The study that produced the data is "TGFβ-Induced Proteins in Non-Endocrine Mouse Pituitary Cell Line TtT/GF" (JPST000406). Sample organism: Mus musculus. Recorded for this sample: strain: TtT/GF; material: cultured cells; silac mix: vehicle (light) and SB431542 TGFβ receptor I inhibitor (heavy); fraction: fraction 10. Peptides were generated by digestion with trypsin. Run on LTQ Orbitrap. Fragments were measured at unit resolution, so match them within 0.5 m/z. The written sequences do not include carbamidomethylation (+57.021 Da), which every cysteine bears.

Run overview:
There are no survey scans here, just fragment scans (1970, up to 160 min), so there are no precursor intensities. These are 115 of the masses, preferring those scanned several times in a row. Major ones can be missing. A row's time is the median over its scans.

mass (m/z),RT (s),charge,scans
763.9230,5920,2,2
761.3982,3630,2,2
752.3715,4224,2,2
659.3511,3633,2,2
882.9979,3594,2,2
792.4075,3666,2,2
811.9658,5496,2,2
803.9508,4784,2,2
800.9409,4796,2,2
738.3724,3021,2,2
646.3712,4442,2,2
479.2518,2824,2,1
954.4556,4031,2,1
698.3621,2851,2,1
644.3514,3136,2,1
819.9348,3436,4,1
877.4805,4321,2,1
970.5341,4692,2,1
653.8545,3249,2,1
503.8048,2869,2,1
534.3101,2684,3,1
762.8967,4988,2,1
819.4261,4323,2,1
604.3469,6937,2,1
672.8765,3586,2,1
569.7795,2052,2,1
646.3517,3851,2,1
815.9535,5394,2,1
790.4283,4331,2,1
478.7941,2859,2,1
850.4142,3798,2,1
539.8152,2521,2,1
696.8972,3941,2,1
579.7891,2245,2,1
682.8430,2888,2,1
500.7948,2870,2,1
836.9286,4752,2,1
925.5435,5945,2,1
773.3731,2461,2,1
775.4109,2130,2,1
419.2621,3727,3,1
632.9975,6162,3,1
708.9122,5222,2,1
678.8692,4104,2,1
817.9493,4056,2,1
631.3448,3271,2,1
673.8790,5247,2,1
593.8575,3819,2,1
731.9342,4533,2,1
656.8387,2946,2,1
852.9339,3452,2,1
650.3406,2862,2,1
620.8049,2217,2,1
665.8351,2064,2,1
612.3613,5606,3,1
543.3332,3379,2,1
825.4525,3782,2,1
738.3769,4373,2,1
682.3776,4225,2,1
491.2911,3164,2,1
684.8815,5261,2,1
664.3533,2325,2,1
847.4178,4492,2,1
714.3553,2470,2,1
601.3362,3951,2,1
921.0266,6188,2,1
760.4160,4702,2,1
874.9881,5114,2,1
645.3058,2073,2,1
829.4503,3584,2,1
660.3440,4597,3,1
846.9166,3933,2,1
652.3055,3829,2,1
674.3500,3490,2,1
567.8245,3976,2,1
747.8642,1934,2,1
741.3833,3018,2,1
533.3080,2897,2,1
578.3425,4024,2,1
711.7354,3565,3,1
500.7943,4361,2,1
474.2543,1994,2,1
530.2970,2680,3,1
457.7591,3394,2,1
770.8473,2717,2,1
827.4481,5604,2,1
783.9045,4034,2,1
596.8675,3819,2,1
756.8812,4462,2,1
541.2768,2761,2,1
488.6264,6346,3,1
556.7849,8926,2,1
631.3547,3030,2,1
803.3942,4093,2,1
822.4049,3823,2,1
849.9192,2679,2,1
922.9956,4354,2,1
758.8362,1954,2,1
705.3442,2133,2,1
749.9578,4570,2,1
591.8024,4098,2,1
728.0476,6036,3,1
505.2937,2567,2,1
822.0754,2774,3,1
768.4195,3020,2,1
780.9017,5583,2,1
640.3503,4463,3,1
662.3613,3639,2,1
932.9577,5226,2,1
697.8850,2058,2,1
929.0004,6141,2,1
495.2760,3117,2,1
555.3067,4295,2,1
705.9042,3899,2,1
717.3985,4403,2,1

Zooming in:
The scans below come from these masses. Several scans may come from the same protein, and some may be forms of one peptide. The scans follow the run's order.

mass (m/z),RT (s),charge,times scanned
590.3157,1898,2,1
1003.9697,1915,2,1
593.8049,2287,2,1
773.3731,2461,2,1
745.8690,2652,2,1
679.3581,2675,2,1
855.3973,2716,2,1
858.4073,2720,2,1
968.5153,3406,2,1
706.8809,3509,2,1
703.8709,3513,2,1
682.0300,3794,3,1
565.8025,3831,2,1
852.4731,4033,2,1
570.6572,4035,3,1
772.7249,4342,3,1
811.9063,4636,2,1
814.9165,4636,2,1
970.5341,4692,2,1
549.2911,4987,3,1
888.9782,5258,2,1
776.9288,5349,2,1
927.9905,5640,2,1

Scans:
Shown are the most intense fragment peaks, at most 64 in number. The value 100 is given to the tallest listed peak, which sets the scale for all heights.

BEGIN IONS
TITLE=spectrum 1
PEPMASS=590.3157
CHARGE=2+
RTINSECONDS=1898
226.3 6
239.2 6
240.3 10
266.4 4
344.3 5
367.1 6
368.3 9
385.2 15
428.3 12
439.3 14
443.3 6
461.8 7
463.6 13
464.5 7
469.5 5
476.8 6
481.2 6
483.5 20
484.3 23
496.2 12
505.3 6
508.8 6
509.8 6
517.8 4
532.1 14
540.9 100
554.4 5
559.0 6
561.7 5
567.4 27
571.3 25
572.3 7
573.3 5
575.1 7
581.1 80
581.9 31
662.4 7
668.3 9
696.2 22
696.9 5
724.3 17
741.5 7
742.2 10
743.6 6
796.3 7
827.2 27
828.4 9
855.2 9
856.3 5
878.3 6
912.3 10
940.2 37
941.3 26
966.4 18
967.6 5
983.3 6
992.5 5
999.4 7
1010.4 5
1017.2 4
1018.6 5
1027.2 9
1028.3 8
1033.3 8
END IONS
Possible identities: {"R[+6.0201]FEQEMLSK[+6.0201]": 0.99}
From: STE20-like serine/threonine-protein kinase (Slk, O54988)
Ions assigned:
240.3 → y2
439.3 → b3
484.3 → y4
567.4 → b4
581.1 → prec-H2O(2+)
696.2 → b5
724.3 → y6-NH3
741.5 → y6
827.2 → b6
828.4 → b6+i
940.2 → b7
941.3 → b7+i
1010.4 → b8-NH3

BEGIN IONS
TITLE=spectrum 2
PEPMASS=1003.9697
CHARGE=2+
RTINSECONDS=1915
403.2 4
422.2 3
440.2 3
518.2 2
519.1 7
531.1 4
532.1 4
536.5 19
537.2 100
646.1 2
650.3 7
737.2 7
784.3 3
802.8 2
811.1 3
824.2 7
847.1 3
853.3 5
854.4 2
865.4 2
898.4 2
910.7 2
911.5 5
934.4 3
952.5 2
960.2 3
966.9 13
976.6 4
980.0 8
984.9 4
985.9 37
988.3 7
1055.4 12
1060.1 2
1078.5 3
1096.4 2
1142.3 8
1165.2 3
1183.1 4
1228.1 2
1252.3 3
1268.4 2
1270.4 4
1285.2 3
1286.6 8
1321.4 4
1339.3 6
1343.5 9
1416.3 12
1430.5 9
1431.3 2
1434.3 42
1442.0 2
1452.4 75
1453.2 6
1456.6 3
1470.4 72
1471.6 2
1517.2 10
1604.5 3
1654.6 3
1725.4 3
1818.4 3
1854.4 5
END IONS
Possible identities: {"MAVTSSSGGSSGSSSSIPSAEK[+6.0201]": 0.99}
From: Myosin phosphatase Rho-interacting protein (Mprip, P97434)
Ions assigned:
403.2 → b4
422.2 → y4-H2O
440.2 → y4
537.2 → y5
646.1 → b7-H2O
650.3 → y6
737.2 → y7
802.8 → y18(2+)
824.2 → y8
847.1 → b10-H2O
853.3 → y19(2+)
865.4 → b10
911.5 → y9
934.4 → b11-H2O
1055.4 → y11
1096.4 → b13
1142.3 → y12
1165.2 → b14-H2O
1183.1 → b14
1252.3 → b15-H2O
1268.4 → y14-H2O
1270.4 → b15
1286.6 → y14
1339.3 → b16-H2O
1343.5 → y15
1430.5 → y16
1431.3 → y16+i
1452.4 → b17-H2O
1453.2 → b17-H2O+i
1470.4 → b17
1471.6 → b17+i
1517.2 → y17
1604.5 → y18
1654.6 → b19
1725.4 → b20

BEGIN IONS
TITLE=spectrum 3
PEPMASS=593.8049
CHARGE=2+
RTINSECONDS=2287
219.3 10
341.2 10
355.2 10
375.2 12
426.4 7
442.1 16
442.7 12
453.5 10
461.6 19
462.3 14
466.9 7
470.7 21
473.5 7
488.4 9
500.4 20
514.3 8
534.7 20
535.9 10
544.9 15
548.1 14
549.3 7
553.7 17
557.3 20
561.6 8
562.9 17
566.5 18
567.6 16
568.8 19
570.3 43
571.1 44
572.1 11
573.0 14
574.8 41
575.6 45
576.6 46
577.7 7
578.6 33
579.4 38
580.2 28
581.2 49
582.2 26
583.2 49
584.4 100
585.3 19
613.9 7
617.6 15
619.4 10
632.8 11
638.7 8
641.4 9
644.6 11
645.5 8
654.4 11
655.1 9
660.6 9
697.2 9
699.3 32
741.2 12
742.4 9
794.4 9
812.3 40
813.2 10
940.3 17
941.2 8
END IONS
Possible identities: {"VFQLEQTCR[+6.0201]": 0.99}
From: EMILIN-2 (Emilin2, Q8K482)
Ions assigned:
341.2 → y2
375.2 → b3
442.1 → y3
470.7 → y7(2+)
488.4 → b4
570.3 → y4
584.4 → prec-H2O(2+)
699.3 → y5
794.4 → y6-H2O
812.3 → y6
813.2 → y6+i
940.3 → y7
941.2 → y7+i

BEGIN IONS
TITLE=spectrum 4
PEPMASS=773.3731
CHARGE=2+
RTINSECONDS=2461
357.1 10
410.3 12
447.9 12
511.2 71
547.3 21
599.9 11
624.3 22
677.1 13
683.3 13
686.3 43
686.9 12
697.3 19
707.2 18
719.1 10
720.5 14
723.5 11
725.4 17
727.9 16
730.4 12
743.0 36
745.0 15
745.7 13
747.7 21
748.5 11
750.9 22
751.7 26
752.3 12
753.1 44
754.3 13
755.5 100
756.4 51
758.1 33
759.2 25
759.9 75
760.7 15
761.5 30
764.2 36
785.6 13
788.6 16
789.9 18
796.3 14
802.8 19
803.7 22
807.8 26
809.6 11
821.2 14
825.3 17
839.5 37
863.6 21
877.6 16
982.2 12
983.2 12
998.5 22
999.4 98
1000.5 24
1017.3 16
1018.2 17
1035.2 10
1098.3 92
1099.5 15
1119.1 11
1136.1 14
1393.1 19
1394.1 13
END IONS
Possible identities: {"SSCIVCNTLTQEK[+6.0201]": 0.99}
From: Galectin-8 (Lgals8, Q9JL15)
Ions assigned:
410.3 → y3
511.2 → y4
547.3 → b5
624.3 → y5
686.3 → y11(2+)
707.2 → b6
725.4 → y6
764.2 → prec-H2O(2+)
821.2 → b7
839.5 → y7
999.4 → y8
1000.5 → y8+i
1017.3 → b9-H2O
1098.3 → y9

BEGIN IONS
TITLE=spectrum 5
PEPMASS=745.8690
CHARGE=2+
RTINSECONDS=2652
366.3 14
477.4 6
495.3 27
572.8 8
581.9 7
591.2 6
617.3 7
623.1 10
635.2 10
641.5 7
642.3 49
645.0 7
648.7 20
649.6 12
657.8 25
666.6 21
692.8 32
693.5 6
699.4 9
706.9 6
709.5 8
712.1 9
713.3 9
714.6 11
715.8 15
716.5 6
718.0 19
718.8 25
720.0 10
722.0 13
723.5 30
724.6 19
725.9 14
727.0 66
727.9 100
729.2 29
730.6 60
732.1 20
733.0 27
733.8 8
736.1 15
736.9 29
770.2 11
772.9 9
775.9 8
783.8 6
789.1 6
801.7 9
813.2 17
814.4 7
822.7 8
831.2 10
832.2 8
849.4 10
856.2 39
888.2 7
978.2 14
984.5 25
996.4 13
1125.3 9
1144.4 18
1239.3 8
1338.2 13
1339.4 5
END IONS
Possible identities: {"ASSTCQLTFENVK[+6.0201]": 0.98}
From: Short/branched chain specific acyl-CoA dehydrogenase, mitochondrial (Acadsb, Q9DBL1)
Ions assigned:
366.3 → y3
477.4 → y4-H2O
495.3 → y4
572.8 → y9(2+)
617.3 → b6-H2O
635.2 → b6
642.3 → y5
736.9 → prec-H2O(2+)
831.2 → b8-H2O
849.4 → b8
856.2 → y7
984.5 → y8
996.4 → b9
1125.3 → b10
1144.4 → y9

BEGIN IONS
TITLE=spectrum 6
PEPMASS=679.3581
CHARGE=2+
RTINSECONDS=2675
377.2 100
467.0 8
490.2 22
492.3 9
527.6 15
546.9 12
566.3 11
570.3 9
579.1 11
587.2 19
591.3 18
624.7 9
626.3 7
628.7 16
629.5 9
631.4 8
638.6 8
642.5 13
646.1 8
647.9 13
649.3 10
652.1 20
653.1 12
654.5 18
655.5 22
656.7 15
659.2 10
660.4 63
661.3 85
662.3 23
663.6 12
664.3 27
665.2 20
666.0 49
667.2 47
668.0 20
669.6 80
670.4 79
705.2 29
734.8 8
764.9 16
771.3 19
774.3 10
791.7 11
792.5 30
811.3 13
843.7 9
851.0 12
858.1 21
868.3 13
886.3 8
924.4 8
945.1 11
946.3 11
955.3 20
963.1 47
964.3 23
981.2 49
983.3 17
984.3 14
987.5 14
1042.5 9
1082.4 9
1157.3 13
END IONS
Possible identities: {"LSDSYSNTLPVR[+6.0201]": 0.99}
From: BAR/IMD domain-containing adapter protein 2 (Baiap2, Q8BKX1)
Ions assigned:
377.2 → y3
490.2 → y4
566.3 → b5
591.3 → y5
670.4 → prec-H2O(2+)
705.2 → y6
774.3 → y7-H2O
792.5 → y7
868.3 → b8
955.3 → y8
981.2 → b9
1042.5 → y9
1157.3 → y10

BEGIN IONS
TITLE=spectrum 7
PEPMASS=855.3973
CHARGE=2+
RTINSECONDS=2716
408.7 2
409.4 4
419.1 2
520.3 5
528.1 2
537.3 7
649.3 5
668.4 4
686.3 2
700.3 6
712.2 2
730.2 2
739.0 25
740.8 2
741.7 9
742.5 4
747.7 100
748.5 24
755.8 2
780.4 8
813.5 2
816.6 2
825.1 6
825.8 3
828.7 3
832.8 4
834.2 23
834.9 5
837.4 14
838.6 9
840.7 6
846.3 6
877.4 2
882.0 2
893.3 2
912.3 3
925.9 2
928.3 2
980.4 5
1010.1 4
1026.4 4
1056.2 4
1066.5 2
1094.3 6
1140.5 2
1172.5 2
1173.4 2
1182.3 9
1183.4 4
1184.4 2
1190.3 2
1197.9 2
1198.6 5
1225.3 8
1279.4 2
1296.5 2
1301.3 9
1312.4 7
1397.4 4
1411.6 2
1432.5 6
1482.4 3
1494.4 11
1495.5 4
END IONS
Possible identities: {"SQPTAMNSIMETGNTK": 0.99}
From: Pleiotropic regulator 1 (Plrg1, Q922V4)
Ions assigned:
419.1 → y4
520.3 → y5
649.3 → y6
712.2 → b7-H2O
739.0 → y14-H2O(2+)
747.7 → y14(2+)
780.4 → y7
912.3 → b9-H2O
980.4 → y9
1190.3 → b11
1225.3 → y11
1296.5 → y12
1494.4 → y14
1495.5 → y14+i

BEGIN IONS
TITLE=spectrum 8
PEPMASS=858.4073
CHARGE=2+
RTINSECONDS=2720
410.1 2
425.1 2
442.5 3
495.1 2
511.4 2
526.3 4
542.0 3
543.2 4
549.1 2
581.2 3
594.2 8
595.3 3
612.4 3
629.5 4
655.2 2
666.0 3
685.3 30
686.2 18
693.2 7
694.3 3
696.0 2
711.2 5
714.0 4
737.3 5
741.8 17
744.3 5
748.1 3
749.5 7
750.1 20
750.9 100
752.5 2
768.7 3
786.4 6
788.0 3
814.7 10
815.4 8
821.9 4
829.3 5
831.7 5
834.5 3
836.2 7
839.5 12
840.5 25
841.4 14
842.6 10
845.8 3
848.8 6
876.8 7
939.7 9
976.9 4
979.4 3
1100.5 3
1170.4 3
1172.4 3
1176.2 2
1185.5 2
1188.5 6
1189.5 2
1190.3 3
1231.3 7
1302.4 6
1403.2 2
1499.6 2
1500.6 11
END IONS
Against scan 7, the neutral mass is about 6.02 Da heavier. The peaks in common include scan 7's b11. Moved by the same mass: scan 7's y4 to 425.1, y5 to 526.3, y6 to 655.2, y7 to 786.4, y12 to 1302.4.
Possible identities: {"SQPTAMNSIMETGNTK[+6.0201]": 0.99}
From: Pleiotropic regulator 1 (Plrg1, Q922V4)
Ions assigned:
425.1 → y4
526.3 → y5
655.2 → y6
741.8 → y14-H2O(2+)
750.9 → y14(2+)
786.4 → y7
814.7 → y15(2+)
1100.5 → y10
1172.4 → b11-H2O
1190.3 → b11
1302.4 → y12
1500.6 → y14

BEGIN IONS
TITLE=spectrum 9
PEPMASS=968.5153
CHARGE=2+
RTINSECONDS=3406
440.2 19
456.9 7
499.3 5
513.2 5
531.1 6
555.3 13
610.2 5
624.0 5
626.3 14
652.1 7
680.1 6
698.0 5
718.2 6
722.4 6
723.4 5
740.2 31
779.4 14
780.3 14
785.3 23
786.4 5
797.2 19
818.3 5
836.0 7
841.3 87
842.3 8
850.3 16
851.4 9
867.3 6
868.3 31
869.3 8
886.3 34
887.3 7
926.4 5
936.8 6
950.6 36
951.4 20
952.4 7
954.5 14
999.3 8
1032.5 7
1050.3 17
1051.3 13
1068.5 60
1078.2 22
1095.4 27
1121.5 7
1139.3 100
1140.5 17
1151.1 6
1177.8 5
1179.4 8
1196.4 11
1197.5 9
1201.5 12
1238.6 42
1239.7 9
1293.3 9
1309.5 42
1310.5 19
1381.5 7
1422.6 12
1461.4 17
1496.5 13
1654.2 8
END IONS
Possible identities: {"VQNATLAVANITNADSATR[+6.0201]": 0.99}
From: Stomatin (Stom, P54116)
Ions assigned:
440.2 → y4
555.3 → y5
610.2 → b6-NH3
626.3 → y6
680.1 → b7-H2O
722.4 → y7-H2O
740.2 → y7
779.4 → b8-H2O
780.3 → b8-NH3
797.2 → b8
841.3 → y8
842.3 → y8+i
850.3 → b9-H2O
868.3 → b9
869.3 → b9+i
954.5 → y9
1050.3 → y10-H2O
1051.3 → y10-H2O+i
1068.5 → y10
1095.4 → b11
1121.5 → y11-H2O
1139.3 → y11
1140.5 → y11+i
1196.4 → b12
1197.5 → b12+i
1238.6 → y12
1239.7 → y12+i
1309.5 → y13
1381.5 → b14
1422.6 → y14
1496.5 → b15

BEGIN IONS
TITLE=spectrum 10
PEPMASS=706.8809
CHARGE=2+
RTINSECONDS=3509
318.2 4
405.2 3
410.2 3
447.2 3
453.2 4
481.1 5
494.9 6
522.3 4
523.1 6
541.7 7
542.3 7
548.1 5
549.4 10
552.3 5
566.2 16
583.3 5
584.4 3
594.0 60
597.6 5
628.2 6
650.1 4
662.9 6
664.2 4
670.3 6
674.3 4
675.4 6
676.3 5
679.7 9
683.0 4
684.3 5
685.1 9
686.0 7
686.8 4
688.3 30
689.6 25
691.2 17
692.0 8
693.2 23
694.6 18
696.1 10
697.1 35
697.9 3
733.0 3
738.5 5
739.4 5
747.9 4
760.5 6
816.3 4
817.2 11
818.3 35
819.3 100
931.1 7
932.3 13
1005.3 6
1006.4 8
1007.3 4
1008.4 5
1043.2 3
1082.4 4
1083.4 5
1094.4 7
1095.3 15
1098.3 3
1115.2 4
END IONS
Possible identities: {"FAVYLPPQAESGK[+6.0201]": 0.40}
From: S-formylglutathione hydrolase (Esd, Q9R0P3), if the peptide is right
Ions assigned:
481.1 → b4
548.1 → y10(2+)
566.2 → a5
594.0 → b5
691.2 → b6
692.0 → b6+i
819.3 → y8
932.3 → y9
1095.3 → y10
1098.3 → b10-H2O

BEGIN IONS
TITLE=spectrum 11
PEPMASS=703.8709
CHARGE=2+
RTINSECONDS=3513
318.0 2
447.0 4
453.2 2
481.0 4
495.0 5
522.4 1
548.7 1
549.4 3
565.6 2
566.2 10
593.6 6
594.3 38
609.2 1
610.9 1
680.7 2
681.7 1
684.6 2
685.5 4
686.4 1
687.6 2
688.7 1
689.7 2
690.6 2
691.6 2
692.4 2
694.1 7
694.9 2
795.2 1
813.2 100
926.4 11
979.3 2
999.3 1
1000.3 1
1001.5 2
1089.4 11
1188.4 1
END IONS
Possible identities: {"FAVYLPPQAESGK": 0.90}
From: S-formylglutathione hydrolase (Esd, Q9R0P3)
Ions assigned:
481.0 → b4
566.2 → a5
594.3 → b5
813.2 → y8
926.4 → y9
1089.4 → y10

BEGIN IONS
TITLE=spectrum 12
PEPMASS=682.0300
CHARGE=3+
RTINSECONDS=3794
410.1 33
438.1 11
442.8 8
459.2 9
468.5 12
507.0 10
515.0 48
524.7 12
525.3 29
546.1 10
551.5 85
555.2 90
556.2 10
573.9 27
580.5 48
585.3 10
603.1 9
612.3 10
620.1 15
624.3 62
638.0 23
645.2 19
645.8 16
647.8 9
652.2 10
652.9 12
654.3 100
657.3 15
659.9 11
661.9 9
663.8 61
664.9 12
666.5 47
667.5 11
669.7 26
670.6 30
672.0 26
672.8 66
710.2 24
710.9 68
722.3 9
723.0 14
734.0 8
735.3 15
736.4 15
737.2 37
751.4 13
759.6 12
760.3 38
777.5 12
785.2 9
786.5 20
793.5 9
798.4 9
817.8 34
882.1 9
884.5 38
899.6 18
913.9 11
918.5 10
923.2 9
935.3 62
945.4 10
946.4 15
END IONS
Possible identities: {"R[+6.0201]PTELMSNPQFIVDGATR[+6.0201]": 0.99}
From: Calpain-1 catalytic subunit (Capn1, O35350)
Ions assigned:
410.1 → y4
507.0 → y9(2+)
525.3 → y5
555.2 → y10(2+)
580.5 → b10(2+)
585.3 → b5-H2O
612.3 → y11(2+)
624.3 → y6
654.3 → b11(2+)
710.9 → b12(2+)
737.2 → y7
760.3 → b13(2+)
817.8 → b14(2+)
882.1 → b16(2+)
884.5 → y8
935.3 → b8

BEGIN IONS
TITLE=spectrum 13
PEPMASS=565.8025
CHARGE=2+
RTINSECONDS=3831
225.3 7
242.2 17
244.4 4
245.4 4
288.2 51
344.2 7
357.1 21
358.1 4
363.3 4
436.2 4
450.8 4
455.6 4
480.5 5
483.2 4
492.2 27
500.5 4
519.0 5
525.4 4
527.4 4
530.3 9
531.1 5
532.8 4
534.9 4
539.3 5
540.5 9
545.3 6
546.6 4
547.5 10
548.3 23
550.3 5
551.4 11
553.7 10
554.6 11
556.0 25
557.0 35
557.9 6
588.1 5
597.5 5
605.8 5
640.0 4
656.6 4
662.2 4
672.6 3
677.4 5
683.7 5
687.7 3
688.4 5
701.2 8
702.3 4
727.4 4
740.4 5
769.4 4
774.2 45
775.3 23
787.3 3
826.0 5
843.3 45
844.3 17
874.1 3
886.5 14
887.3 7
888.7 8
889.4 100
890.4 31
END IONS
Possible identities: {"LQDPFSVYR[+6.0201]": 0.99}
From: Succinate dehydrogenase [ubiquinone] iron-sulfur subunit, mitochondrial (Sdhb, Q9CQA3)
Ions assigned:
242.2 → b2
344.2 → y2
357.1 → b3
358.1 → b3+i
530.3 → y4
557.0 → prec-H2O(2+)
677.4 → y5
688.4 → b6
769.4 → b7-H2O
774.2 → y6
775.3 → y6+i
787.3 → b7
889.4 → y7
890.4 → y7+i

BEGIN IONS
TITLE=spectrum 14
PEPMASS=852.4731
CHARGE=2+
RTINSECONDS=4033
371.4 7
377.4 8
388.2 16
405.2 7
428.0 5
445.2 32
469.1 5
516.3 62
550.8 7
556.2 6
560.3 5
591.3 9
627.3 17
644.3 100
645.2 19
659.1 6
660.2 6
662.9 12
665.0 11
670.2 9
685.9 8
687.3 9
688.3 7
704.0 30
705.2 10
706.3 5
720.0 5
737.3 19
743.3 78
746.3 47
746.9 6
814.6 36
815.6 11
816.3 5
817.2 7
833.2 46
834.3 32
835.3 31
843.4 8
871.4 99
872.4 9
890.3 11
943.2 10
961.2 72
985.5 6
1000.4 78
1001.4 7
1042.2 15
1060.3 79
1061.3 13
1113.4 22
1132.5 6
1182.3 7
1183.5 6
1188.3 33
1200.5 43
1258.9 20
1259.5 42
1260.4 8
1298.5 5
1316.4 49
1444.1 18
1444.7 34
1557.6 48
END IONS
Possible identities: {"VIYQSLEGAVQAGQLK": 0.99}
From: Plectin (Plec, Q9QXS1)
Ions assigned:
388.2 → y3
428.0 → y4-NH3
445.2 → y4
516.3 → y5
591.3 → b5
627.3 → y6-NH3
644.3 → y6
645.2 → y6+i
665.0 → y13(2+)
687.3 → b6-NH3
737.3 → y14-H2O(2+)
743.3 → y7
746.3 → y14(2+)
814.6 → y8
815.6 → y8+i
816.3 → b7-NH3
833.2 → b7
834.3 → b7+i
843.4 → prec-H2O(2+)
871.4 → y9
890.3 → b8
943.2 → b9-H2O
961.2 → b9
1000.4 → y10
1001.4 → y10+i
1060.3 → b10
1061.3 → b10+i
1113.4 → y11
1188.3 → b11
1200.5 → y12
1259.5 → b12
1260.4 → b12+i
1298.5 → b13-H2O
1316.4 → b13
1444.7 → b14
1557.6 → b15

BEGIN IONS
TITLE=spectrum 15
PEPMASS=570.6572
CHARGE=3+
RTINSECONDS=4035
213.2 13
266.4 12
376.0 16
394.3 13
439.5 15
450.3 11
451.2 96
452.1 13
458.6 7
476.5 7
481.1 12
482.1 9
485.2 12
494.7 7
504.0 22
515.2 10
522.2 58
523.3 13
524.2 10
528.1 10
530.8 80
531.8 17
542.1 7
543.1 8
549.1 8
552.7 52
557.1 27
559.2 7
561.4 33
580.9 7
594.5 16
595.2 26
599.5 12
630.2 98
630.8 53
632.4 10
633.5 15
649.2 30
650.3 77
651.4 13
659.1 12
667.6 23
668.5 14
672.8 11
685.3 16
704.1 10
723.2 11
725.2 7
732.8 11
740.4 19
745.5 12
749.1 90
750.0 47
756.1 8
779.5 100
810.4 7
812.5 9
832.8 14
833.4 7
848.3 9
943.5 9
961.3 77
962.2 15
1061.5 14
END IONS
Relative to scan 14, this peptide measures about 6.02 Da heavier. Shared peaks include that scan's b7 and b9. Moved by the same mass, divided by the ion's charge: that scan's y3 to 394.3, y4 to 451.2, y5 to 522.2, y6 to 650.3, y13(2+) to 667.6.
Possible identities: {"VIYQSLEGAVQAGQLK[+6.0201]": 0.99}
From: Plectin (Plec, Q9QXS1)
Ions assigned:
213.2 → b2
376.0 → b3
394.3 → y3
439.5 → y9(2+)
451.2 → y4
452.1 → y4+i
481.1 → b9(2+)
494.7 → y10-H2O(2+)
522.2 → y5
523.3 → y5+i
530.8 → b10(2+)
630.2 → b12(2+)
650.3 → y6
651.4 → y6+i
667.6 → y13(2+)
704.1 → b6
723.2 → b14(2+)
749.1 → y7 or y14(2+)
779.5 → b15(2+)
833.4 → b7
961.3 → b9
962.2 → b9+i

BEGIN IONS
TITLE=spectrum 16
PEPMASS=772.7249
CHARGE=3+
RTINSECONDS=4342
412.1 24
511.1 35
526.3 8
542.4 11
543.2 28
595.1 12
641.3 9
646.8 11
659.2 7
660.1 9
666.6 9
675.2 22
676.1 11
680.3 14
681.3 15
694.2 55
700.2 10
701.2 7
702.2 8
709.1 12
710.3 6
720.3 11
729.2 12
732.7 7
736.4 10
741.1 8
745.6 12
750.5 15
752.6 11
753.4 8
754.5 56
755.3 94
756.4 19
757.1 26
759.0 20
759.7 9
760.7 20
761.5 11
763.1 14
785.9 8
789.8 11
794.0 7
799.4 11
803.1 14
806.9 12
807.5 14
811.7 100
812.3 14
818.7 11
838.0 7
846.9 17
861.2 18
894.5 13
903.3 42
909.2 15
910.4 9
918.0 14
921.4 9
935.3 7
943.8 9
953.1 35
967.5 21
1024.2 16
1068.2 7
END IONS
Possible identities: {"SPPTVLVICGPGNNGGDGLVCAR[+6.0201]": 0.90}
From: NAD(P)H-hydrate epimerase (Naxe, Q8K4Z3)
Ions assigned:
412.1 → y3
511.1 → y4
595.1 → b6
646.8 → y13(2+) or b13(2+)
675.2 → y14(2+)
681.3 → y6
694.2 → b7
755.3 → y15(2+)
760.7 → b16(2+)
807.5 → b8
811.7 → y16(2+)
838.0 → b18-H2O(2+)
846.9 → b18(2+)
861.2 → y17(2+)
903.3 → b19(2+)
918.0 → y18(2+)
953.1 → b20(2+)
967.5 → b9 or y19(2+)

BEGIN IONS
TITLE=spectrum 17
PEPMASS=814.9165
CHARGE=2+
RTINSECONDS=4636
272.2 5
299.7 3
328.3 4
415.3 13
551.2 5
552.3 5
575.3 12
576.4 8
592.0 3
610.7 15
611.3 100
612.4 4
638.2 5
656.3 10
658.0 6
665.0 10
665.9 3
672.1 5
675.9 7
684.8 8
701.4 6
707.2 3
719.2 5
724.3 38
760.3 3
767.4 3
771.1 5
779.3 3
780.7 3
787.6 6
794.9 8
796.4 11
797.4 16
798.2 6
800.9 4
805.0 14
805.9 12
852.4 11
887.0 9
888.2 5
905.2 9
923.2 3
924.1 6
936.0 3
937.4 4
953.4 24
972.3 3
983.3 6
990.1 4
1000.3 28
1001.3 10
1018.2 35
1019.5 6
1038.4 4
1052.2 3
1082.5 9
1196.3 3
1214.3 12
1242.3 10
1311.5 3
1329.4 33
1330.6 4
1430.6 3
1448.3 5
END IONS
Possible identities: {"WLSCETQLPVSFR[+6.0201]": 0.99}
From: U5 small nuclear ribonucleoprotein 200 kDa helicase (Snrnp200, Q6P4T2)
Ions assigned:
272.2 → a2
328.3 → y2
415.3 → y3
611.3 → y5
612.4 → y5+i
656.3 → y11-H2O(2+)
658.0 → b5-H2O
724.3 → y6
852.4 → y7
887.0 → b7-H2O
905.2 → b7
953.4 → y8
1000.3 → b8-H2O
1001.3 → b8-H2O+i
1018.2 → b8
1082.5 → y9
1196.3 → b10-H2O
1214.3 → b10
1242.3 → y10
1311.5 → y11-H2O
1329.4 → y11
1330.6 → y11+i
1430.6 → b12-H2O

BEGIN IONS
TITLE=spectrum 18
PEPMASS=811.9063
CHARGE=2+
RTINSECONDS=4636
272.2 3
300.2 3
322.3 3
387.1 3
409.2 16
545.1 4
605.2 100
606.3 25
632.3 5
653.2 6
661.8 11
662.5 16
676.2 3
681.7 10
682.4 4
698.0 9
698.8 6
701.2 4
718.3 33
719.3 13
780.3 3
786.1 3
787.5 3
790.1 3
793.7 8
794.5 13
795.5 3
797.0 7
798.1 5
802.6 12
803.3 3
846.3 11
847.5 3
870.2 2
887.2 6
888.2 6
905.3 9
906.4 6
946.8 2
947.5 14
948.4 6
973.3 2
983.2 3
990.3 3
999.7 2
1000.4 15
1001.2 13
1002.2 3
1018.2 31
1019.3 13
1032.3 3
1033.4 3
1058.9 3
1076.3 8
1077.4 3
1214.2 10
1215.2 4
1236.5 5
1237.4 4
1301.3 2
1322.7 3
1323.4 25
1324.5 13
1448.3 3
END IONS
Against scan 17, this peptide measures about 6.02 Da lighter. The peaks in common include that scan's b7, b8 and b10. Shifted by that mass: scan 17's y3 to 409.2, y5 to 605.2, y6 to 718.3, y7 to 846.3, y8 to 947.5.
Possible identities: {"WLSCETQLPVSFR": 0.99}
From: U5 small nuclear ribonucleoprotein 200 kDa helicase (Snrnp200, Q6P4T2)
Ions assigned:
272.2 → a2
300.2 → b2
387.1 → b3
409.2 → y3
605.2 → y5
606.3 → y5+i
662.5 → y11(2+)
676.2 → b5
701.2 → y6-NH3
718.3 → y6
719.3 → y6+i
802.6 → prec-H2O(2+)
846.3 → y7
887.2 → b7-H2O
888.2 → b7-NH3
905.3 → b7
906.4 → b7+i
947.5 → y8
948.4 → y8+i
990.3 → a8
1000.4 → b8-H2O
1018.2 → b8
1019.3 → b8+i
1076.3 → y9
1077.4 → y9+i
1214.2 → b10
1215.2 → b10+i
1236.5 → y10
1237.4 → y10+i
1301.3 → b11
1323.4 → y11
1324.5 → y11+i

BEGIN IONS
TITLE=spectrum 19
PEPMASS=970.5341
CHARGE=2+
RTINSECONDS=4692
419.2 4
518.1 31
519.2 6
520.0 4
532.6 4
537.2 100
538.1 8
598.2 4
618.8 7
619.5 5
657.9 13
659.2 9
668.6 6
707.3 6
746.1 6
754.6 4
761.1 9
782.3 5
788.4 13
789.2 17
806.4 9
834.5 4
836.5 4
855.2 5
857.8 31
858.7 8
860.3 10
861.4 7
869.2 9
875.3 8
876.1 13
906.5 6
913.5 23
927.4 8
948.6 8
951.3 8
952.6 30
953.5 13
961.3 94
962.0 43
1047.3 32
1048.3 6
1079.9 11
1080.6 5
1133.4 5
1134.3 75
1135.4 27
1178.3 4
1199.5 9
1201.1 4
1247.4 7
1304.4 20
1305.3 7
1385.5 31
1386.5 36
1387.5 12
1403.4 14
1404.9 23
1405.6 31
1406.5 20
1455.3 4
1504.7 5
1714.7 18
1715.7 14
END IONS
Possible identities: {"QPPLVTGISPNEGIPWTK[+6.0201]": 0.99}
From: Exocyst complex component 2 (Exoc2, Q9D4H1)
Ions assigned:
419.2 → b4-NH3
518.1 → b5-NH3
519.2 → b5-NH3+i
520.0 → y4-NH3
537.2 → y4
538.1 → y4+i
707.3 → y6
788.4 → b8-H2O
789.2 → b8-NH3
806.4 → b8
836.5 → y7
857.8 → y16(2+)
875.3 → b9-H2O
876.1 → b9-NH3
906.5 → y17(2+)
961.3 → prec-H2O(2+)
1047.3 → y9
1048.3 → y9+i
1134.3 → y10
1135.4 → y10+i
1247.4 → y11
1304.4 → y12
1305.3 → y12+i
1385.5 → b14-H2O
1386.5 → b14-NH3
1387.5 → b14-NH3+i
1403.4 → b14
1405.6 → y13
1406.5 → y13+i
1504.7 → y14
1714.7 → y16
1715.7 → y16+i

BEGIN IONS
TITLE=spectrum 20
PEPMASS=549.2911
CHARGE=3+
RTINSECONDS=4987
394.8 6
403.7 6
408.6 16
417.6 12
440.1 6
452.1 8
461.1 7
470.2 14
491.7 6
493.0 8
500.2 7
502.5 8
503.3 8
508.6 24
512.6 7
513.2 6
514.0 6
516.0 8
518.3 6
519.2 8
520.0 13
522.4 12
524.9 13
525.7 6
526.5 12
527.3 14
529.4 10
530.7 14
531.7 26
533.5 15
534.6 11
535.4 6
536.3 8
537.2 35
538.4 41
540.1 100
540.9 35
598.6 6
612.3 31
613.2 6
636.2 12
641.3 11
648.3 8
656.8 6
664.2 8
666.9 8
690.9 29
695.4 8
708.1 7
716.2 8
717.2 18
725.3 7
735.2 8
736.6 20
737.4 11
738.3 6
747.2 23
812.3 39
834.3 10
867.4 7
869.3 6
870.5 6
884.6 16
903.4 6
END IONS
Possible identities: {"DPYSGQSVSLFQALK[+6.0201]": 0.99}
From: Plectin (Plec, Q9QXS1)
Ions assigned:
417.6 → b8(2+)
461.1 → b9(2+)
520.0 → b5
612.3 → y5
613.2 → y5+i
636.2 → y12(2+)
648.3 → b6
690.9 → b13(2+)
717.2 → y13(2+) or b7-H2O
725.3 → y6
735.2 → b7
747.2 → b14(2+)
812.3 → y7
834.3 → b8

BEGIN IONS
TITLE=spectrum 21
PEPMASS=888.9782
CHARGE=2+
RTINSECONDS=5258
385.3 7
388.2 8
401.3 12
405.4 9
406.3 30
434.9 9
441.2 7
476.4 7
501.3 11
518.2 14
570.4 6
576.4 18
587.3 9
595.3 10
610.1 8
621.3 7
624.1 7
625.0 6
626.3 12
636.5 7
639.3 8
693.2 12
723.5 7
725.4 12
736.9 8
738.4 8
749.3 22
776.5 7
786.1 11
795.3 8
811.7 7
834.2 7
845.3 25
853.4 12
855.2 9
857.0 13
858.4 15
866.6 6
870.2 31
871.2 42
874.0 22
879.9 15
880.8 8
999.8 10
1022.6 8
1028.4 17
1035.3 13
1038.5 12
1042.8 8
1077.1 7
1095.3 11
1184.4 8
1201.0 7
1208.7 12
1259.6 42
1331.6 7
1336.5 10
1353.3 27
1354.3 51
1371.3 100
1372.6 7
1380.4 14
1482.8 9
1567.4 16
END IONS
Possible identities: {"ILGLGDLGCNGMGIPVGK[+6.0201]": 0.80}
From: NADP-dependent malic enzyme (Me1, P06801), if the peptide is right
Ions assigned:
388.2 → y4-H2O
406.3 → y4
501.3 → y5-H2O
576.4 → y6
738.4 → y15-H2O(2+)
879.9 → prec-H2O(2+)
1038.5 → y10
1095.3 → y11
1184.4 → b12-NH3
1208.7 → y12
1380.4 → y14

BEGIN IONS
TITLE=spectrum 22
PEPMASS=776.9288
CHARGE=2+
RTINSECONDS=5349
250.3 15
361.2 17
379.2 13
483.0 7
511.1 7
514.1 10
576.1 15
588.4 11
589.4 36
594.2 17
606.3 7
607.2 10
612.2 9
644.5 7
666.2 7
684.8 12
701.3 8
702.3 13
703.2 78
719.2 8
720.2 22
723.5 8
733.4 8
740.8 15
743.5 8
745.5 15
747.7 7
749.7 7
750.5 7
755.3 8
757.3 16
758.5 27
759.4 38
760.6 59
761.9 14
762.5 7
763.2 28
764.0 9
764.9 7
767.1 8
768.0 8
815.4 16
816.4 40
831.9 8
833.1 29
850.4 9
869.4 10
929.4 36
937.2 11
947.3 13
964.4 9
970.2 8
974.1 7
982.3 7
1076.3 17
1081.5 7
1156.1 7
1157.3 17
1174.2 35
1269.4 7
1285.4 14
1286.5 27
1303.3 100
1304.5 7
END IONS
Possible identities: {"FSAGNFLINPLEPK[+6.0201]": 0.99}
From: SRSF protein kinase 1 (Srpk1, O70551)
Ions assigned:
250.3 → y2
361.2 → y3-H2O
379.2 → y3
589.4 → y5
606.3 → b6-H2O
607.2 → b6-NH3
703.2 → y6
719.2 → b7-H2O
720.2 → b7-NH3
816.4 → y7
850.4 → b8
929.4 → y8
947.3 → b9-NH3
964.4 → b9
1076.3 → y9
1174.2 → b11
1285.4 → b12-H2O
1286.5 → b12-NH3
1303.3 → b12
1304.5 → b12+i

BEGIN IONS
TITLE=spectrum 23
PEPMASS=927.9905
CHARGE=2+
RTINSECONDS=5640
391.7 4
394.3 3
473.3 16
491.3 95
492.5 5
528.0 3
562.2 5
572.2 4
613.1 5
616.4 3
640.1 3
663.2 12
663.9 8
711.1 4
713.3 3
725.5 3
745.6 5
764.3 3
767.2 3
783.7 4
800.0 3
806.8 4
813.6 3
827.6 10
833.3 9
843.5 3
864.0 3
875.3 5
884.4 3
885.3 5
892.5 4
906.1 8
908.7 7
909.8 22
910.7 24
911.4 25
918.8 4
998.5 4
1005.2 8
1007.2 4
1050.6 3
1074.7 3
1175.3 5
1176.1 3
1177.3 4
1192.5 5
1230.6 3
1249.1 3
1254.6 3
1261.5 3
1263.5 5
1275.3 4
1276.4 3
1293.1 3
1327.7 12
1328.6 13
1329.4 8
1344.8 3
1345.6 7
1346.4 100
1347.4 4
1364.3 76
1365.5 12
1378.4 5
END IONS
Possible identities: {"ENNAVYAFLGLTAPPGSK[+6.0201]": 0.60}
From: Adapter Sh3bgrl (Sh3bgrl, Q9JJU8), if the peptide is right
Ions assigned:
491.3 → y5
492.5 → y5+i
528.0 → b5
562.2 → y6
663.2 → y7
833.3 → y9
1192.5 → b11
1327.7 → y13

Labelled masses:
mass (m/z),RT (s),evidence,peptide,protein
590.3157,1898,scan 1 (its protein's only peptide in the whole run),R[+6.0201]FEQEMLSK[+6.0201],Slk (rests on one peptide)
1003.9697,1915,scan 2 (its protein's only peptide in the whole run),MAVTSSSGGSSGSSSSIPSAEK[+6.0201],Mprip (rests on one peptide)
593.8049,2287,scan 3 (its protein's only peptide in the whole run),VFQLEQTCR[+6.0201],Emilin2 (rests on one peptide)
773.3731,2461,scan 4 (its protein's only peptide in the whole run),SSCIVCNTLTQEK[+6.0201],Lgals8 (rests on one peptide)
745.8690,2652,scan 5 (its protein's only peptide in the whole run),ASSTCQLTFENVK[+6.0201],Acadsb (rests on one peptide)
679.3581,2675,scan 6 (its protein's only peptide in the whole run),LSDSYSNTLPVR[+6.0201],Baiap2 (rests on one peptide)
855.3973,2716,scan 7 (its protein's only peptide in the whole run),SQPTAMNSIMETGNTK,Plrg1 (rests on one peptide)
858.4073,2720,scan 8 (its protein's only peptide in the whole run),SQPTAMNSIMETGNTK[+6.0201],Plrg1 (rests on one peptide)
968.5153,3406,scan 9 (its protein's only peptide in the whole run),VQNATLAVANITNADSATR[+6.0201],Stom (rests on one peptide)
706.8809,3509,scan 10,FAVYLPPQAESGK[+6.0201] (only a guess),"Esd, if the peptide is right"
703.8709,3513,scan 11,FAVYLPPQAESGK,Esd
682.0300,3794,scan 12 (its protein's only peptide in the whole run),R[+6.0201]PTELMSNPQFIVDGATR[+6.0201],Capn1 (rests on one peptide)
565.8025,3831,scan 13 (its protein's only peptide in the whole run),LQDPFSVYR[+6.0201],Sdhb (rests on one peptide)
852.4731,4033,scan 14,VIYQSLEGAVQAGQLK,Plec
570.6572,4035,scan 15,VIYQSLEGAVQAGQLK[+6.0201],Plec
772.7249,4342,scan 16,SPPTVLVICGPGNNGGDGLVCAR[+6.0201],Naxe
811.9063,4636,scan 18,WLSCETQLPVSFR,Snrnp200
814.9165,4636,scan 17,WLSCETQLPVSFR[+6.0201],Snrnp200
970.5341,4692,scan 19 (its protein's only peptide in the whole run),QPPLVTGISPNEGIPWTK[+6.0201],Exoc2 (rests on one peptide)
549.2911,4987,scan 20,DPYSGQSVSLFQALK[+6.0201],Plec
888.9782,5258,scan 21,ILGLGDLGCNGMGIPVGK[+6.0201] (uncertain),"Me1, if the peptide is right"
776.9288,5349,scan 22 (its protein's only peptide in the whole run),FSAGNFLINPLEPK[+6.0201],Srpk1 (rests on one peptide)
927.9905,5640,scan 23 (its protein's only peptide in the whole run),ENNAVYAFLGLTAPPGSK[+6.0201] (uncertain),"Sh3bgrl, if the peptide is right (rests on one peptide)"

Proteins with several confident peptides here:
- Scans 14, 15 and 20: 2 peptides of Plectin (Plec, Q9QXS1). These scans cover residues 489-504 and 3251-3265 of its 4691 residues.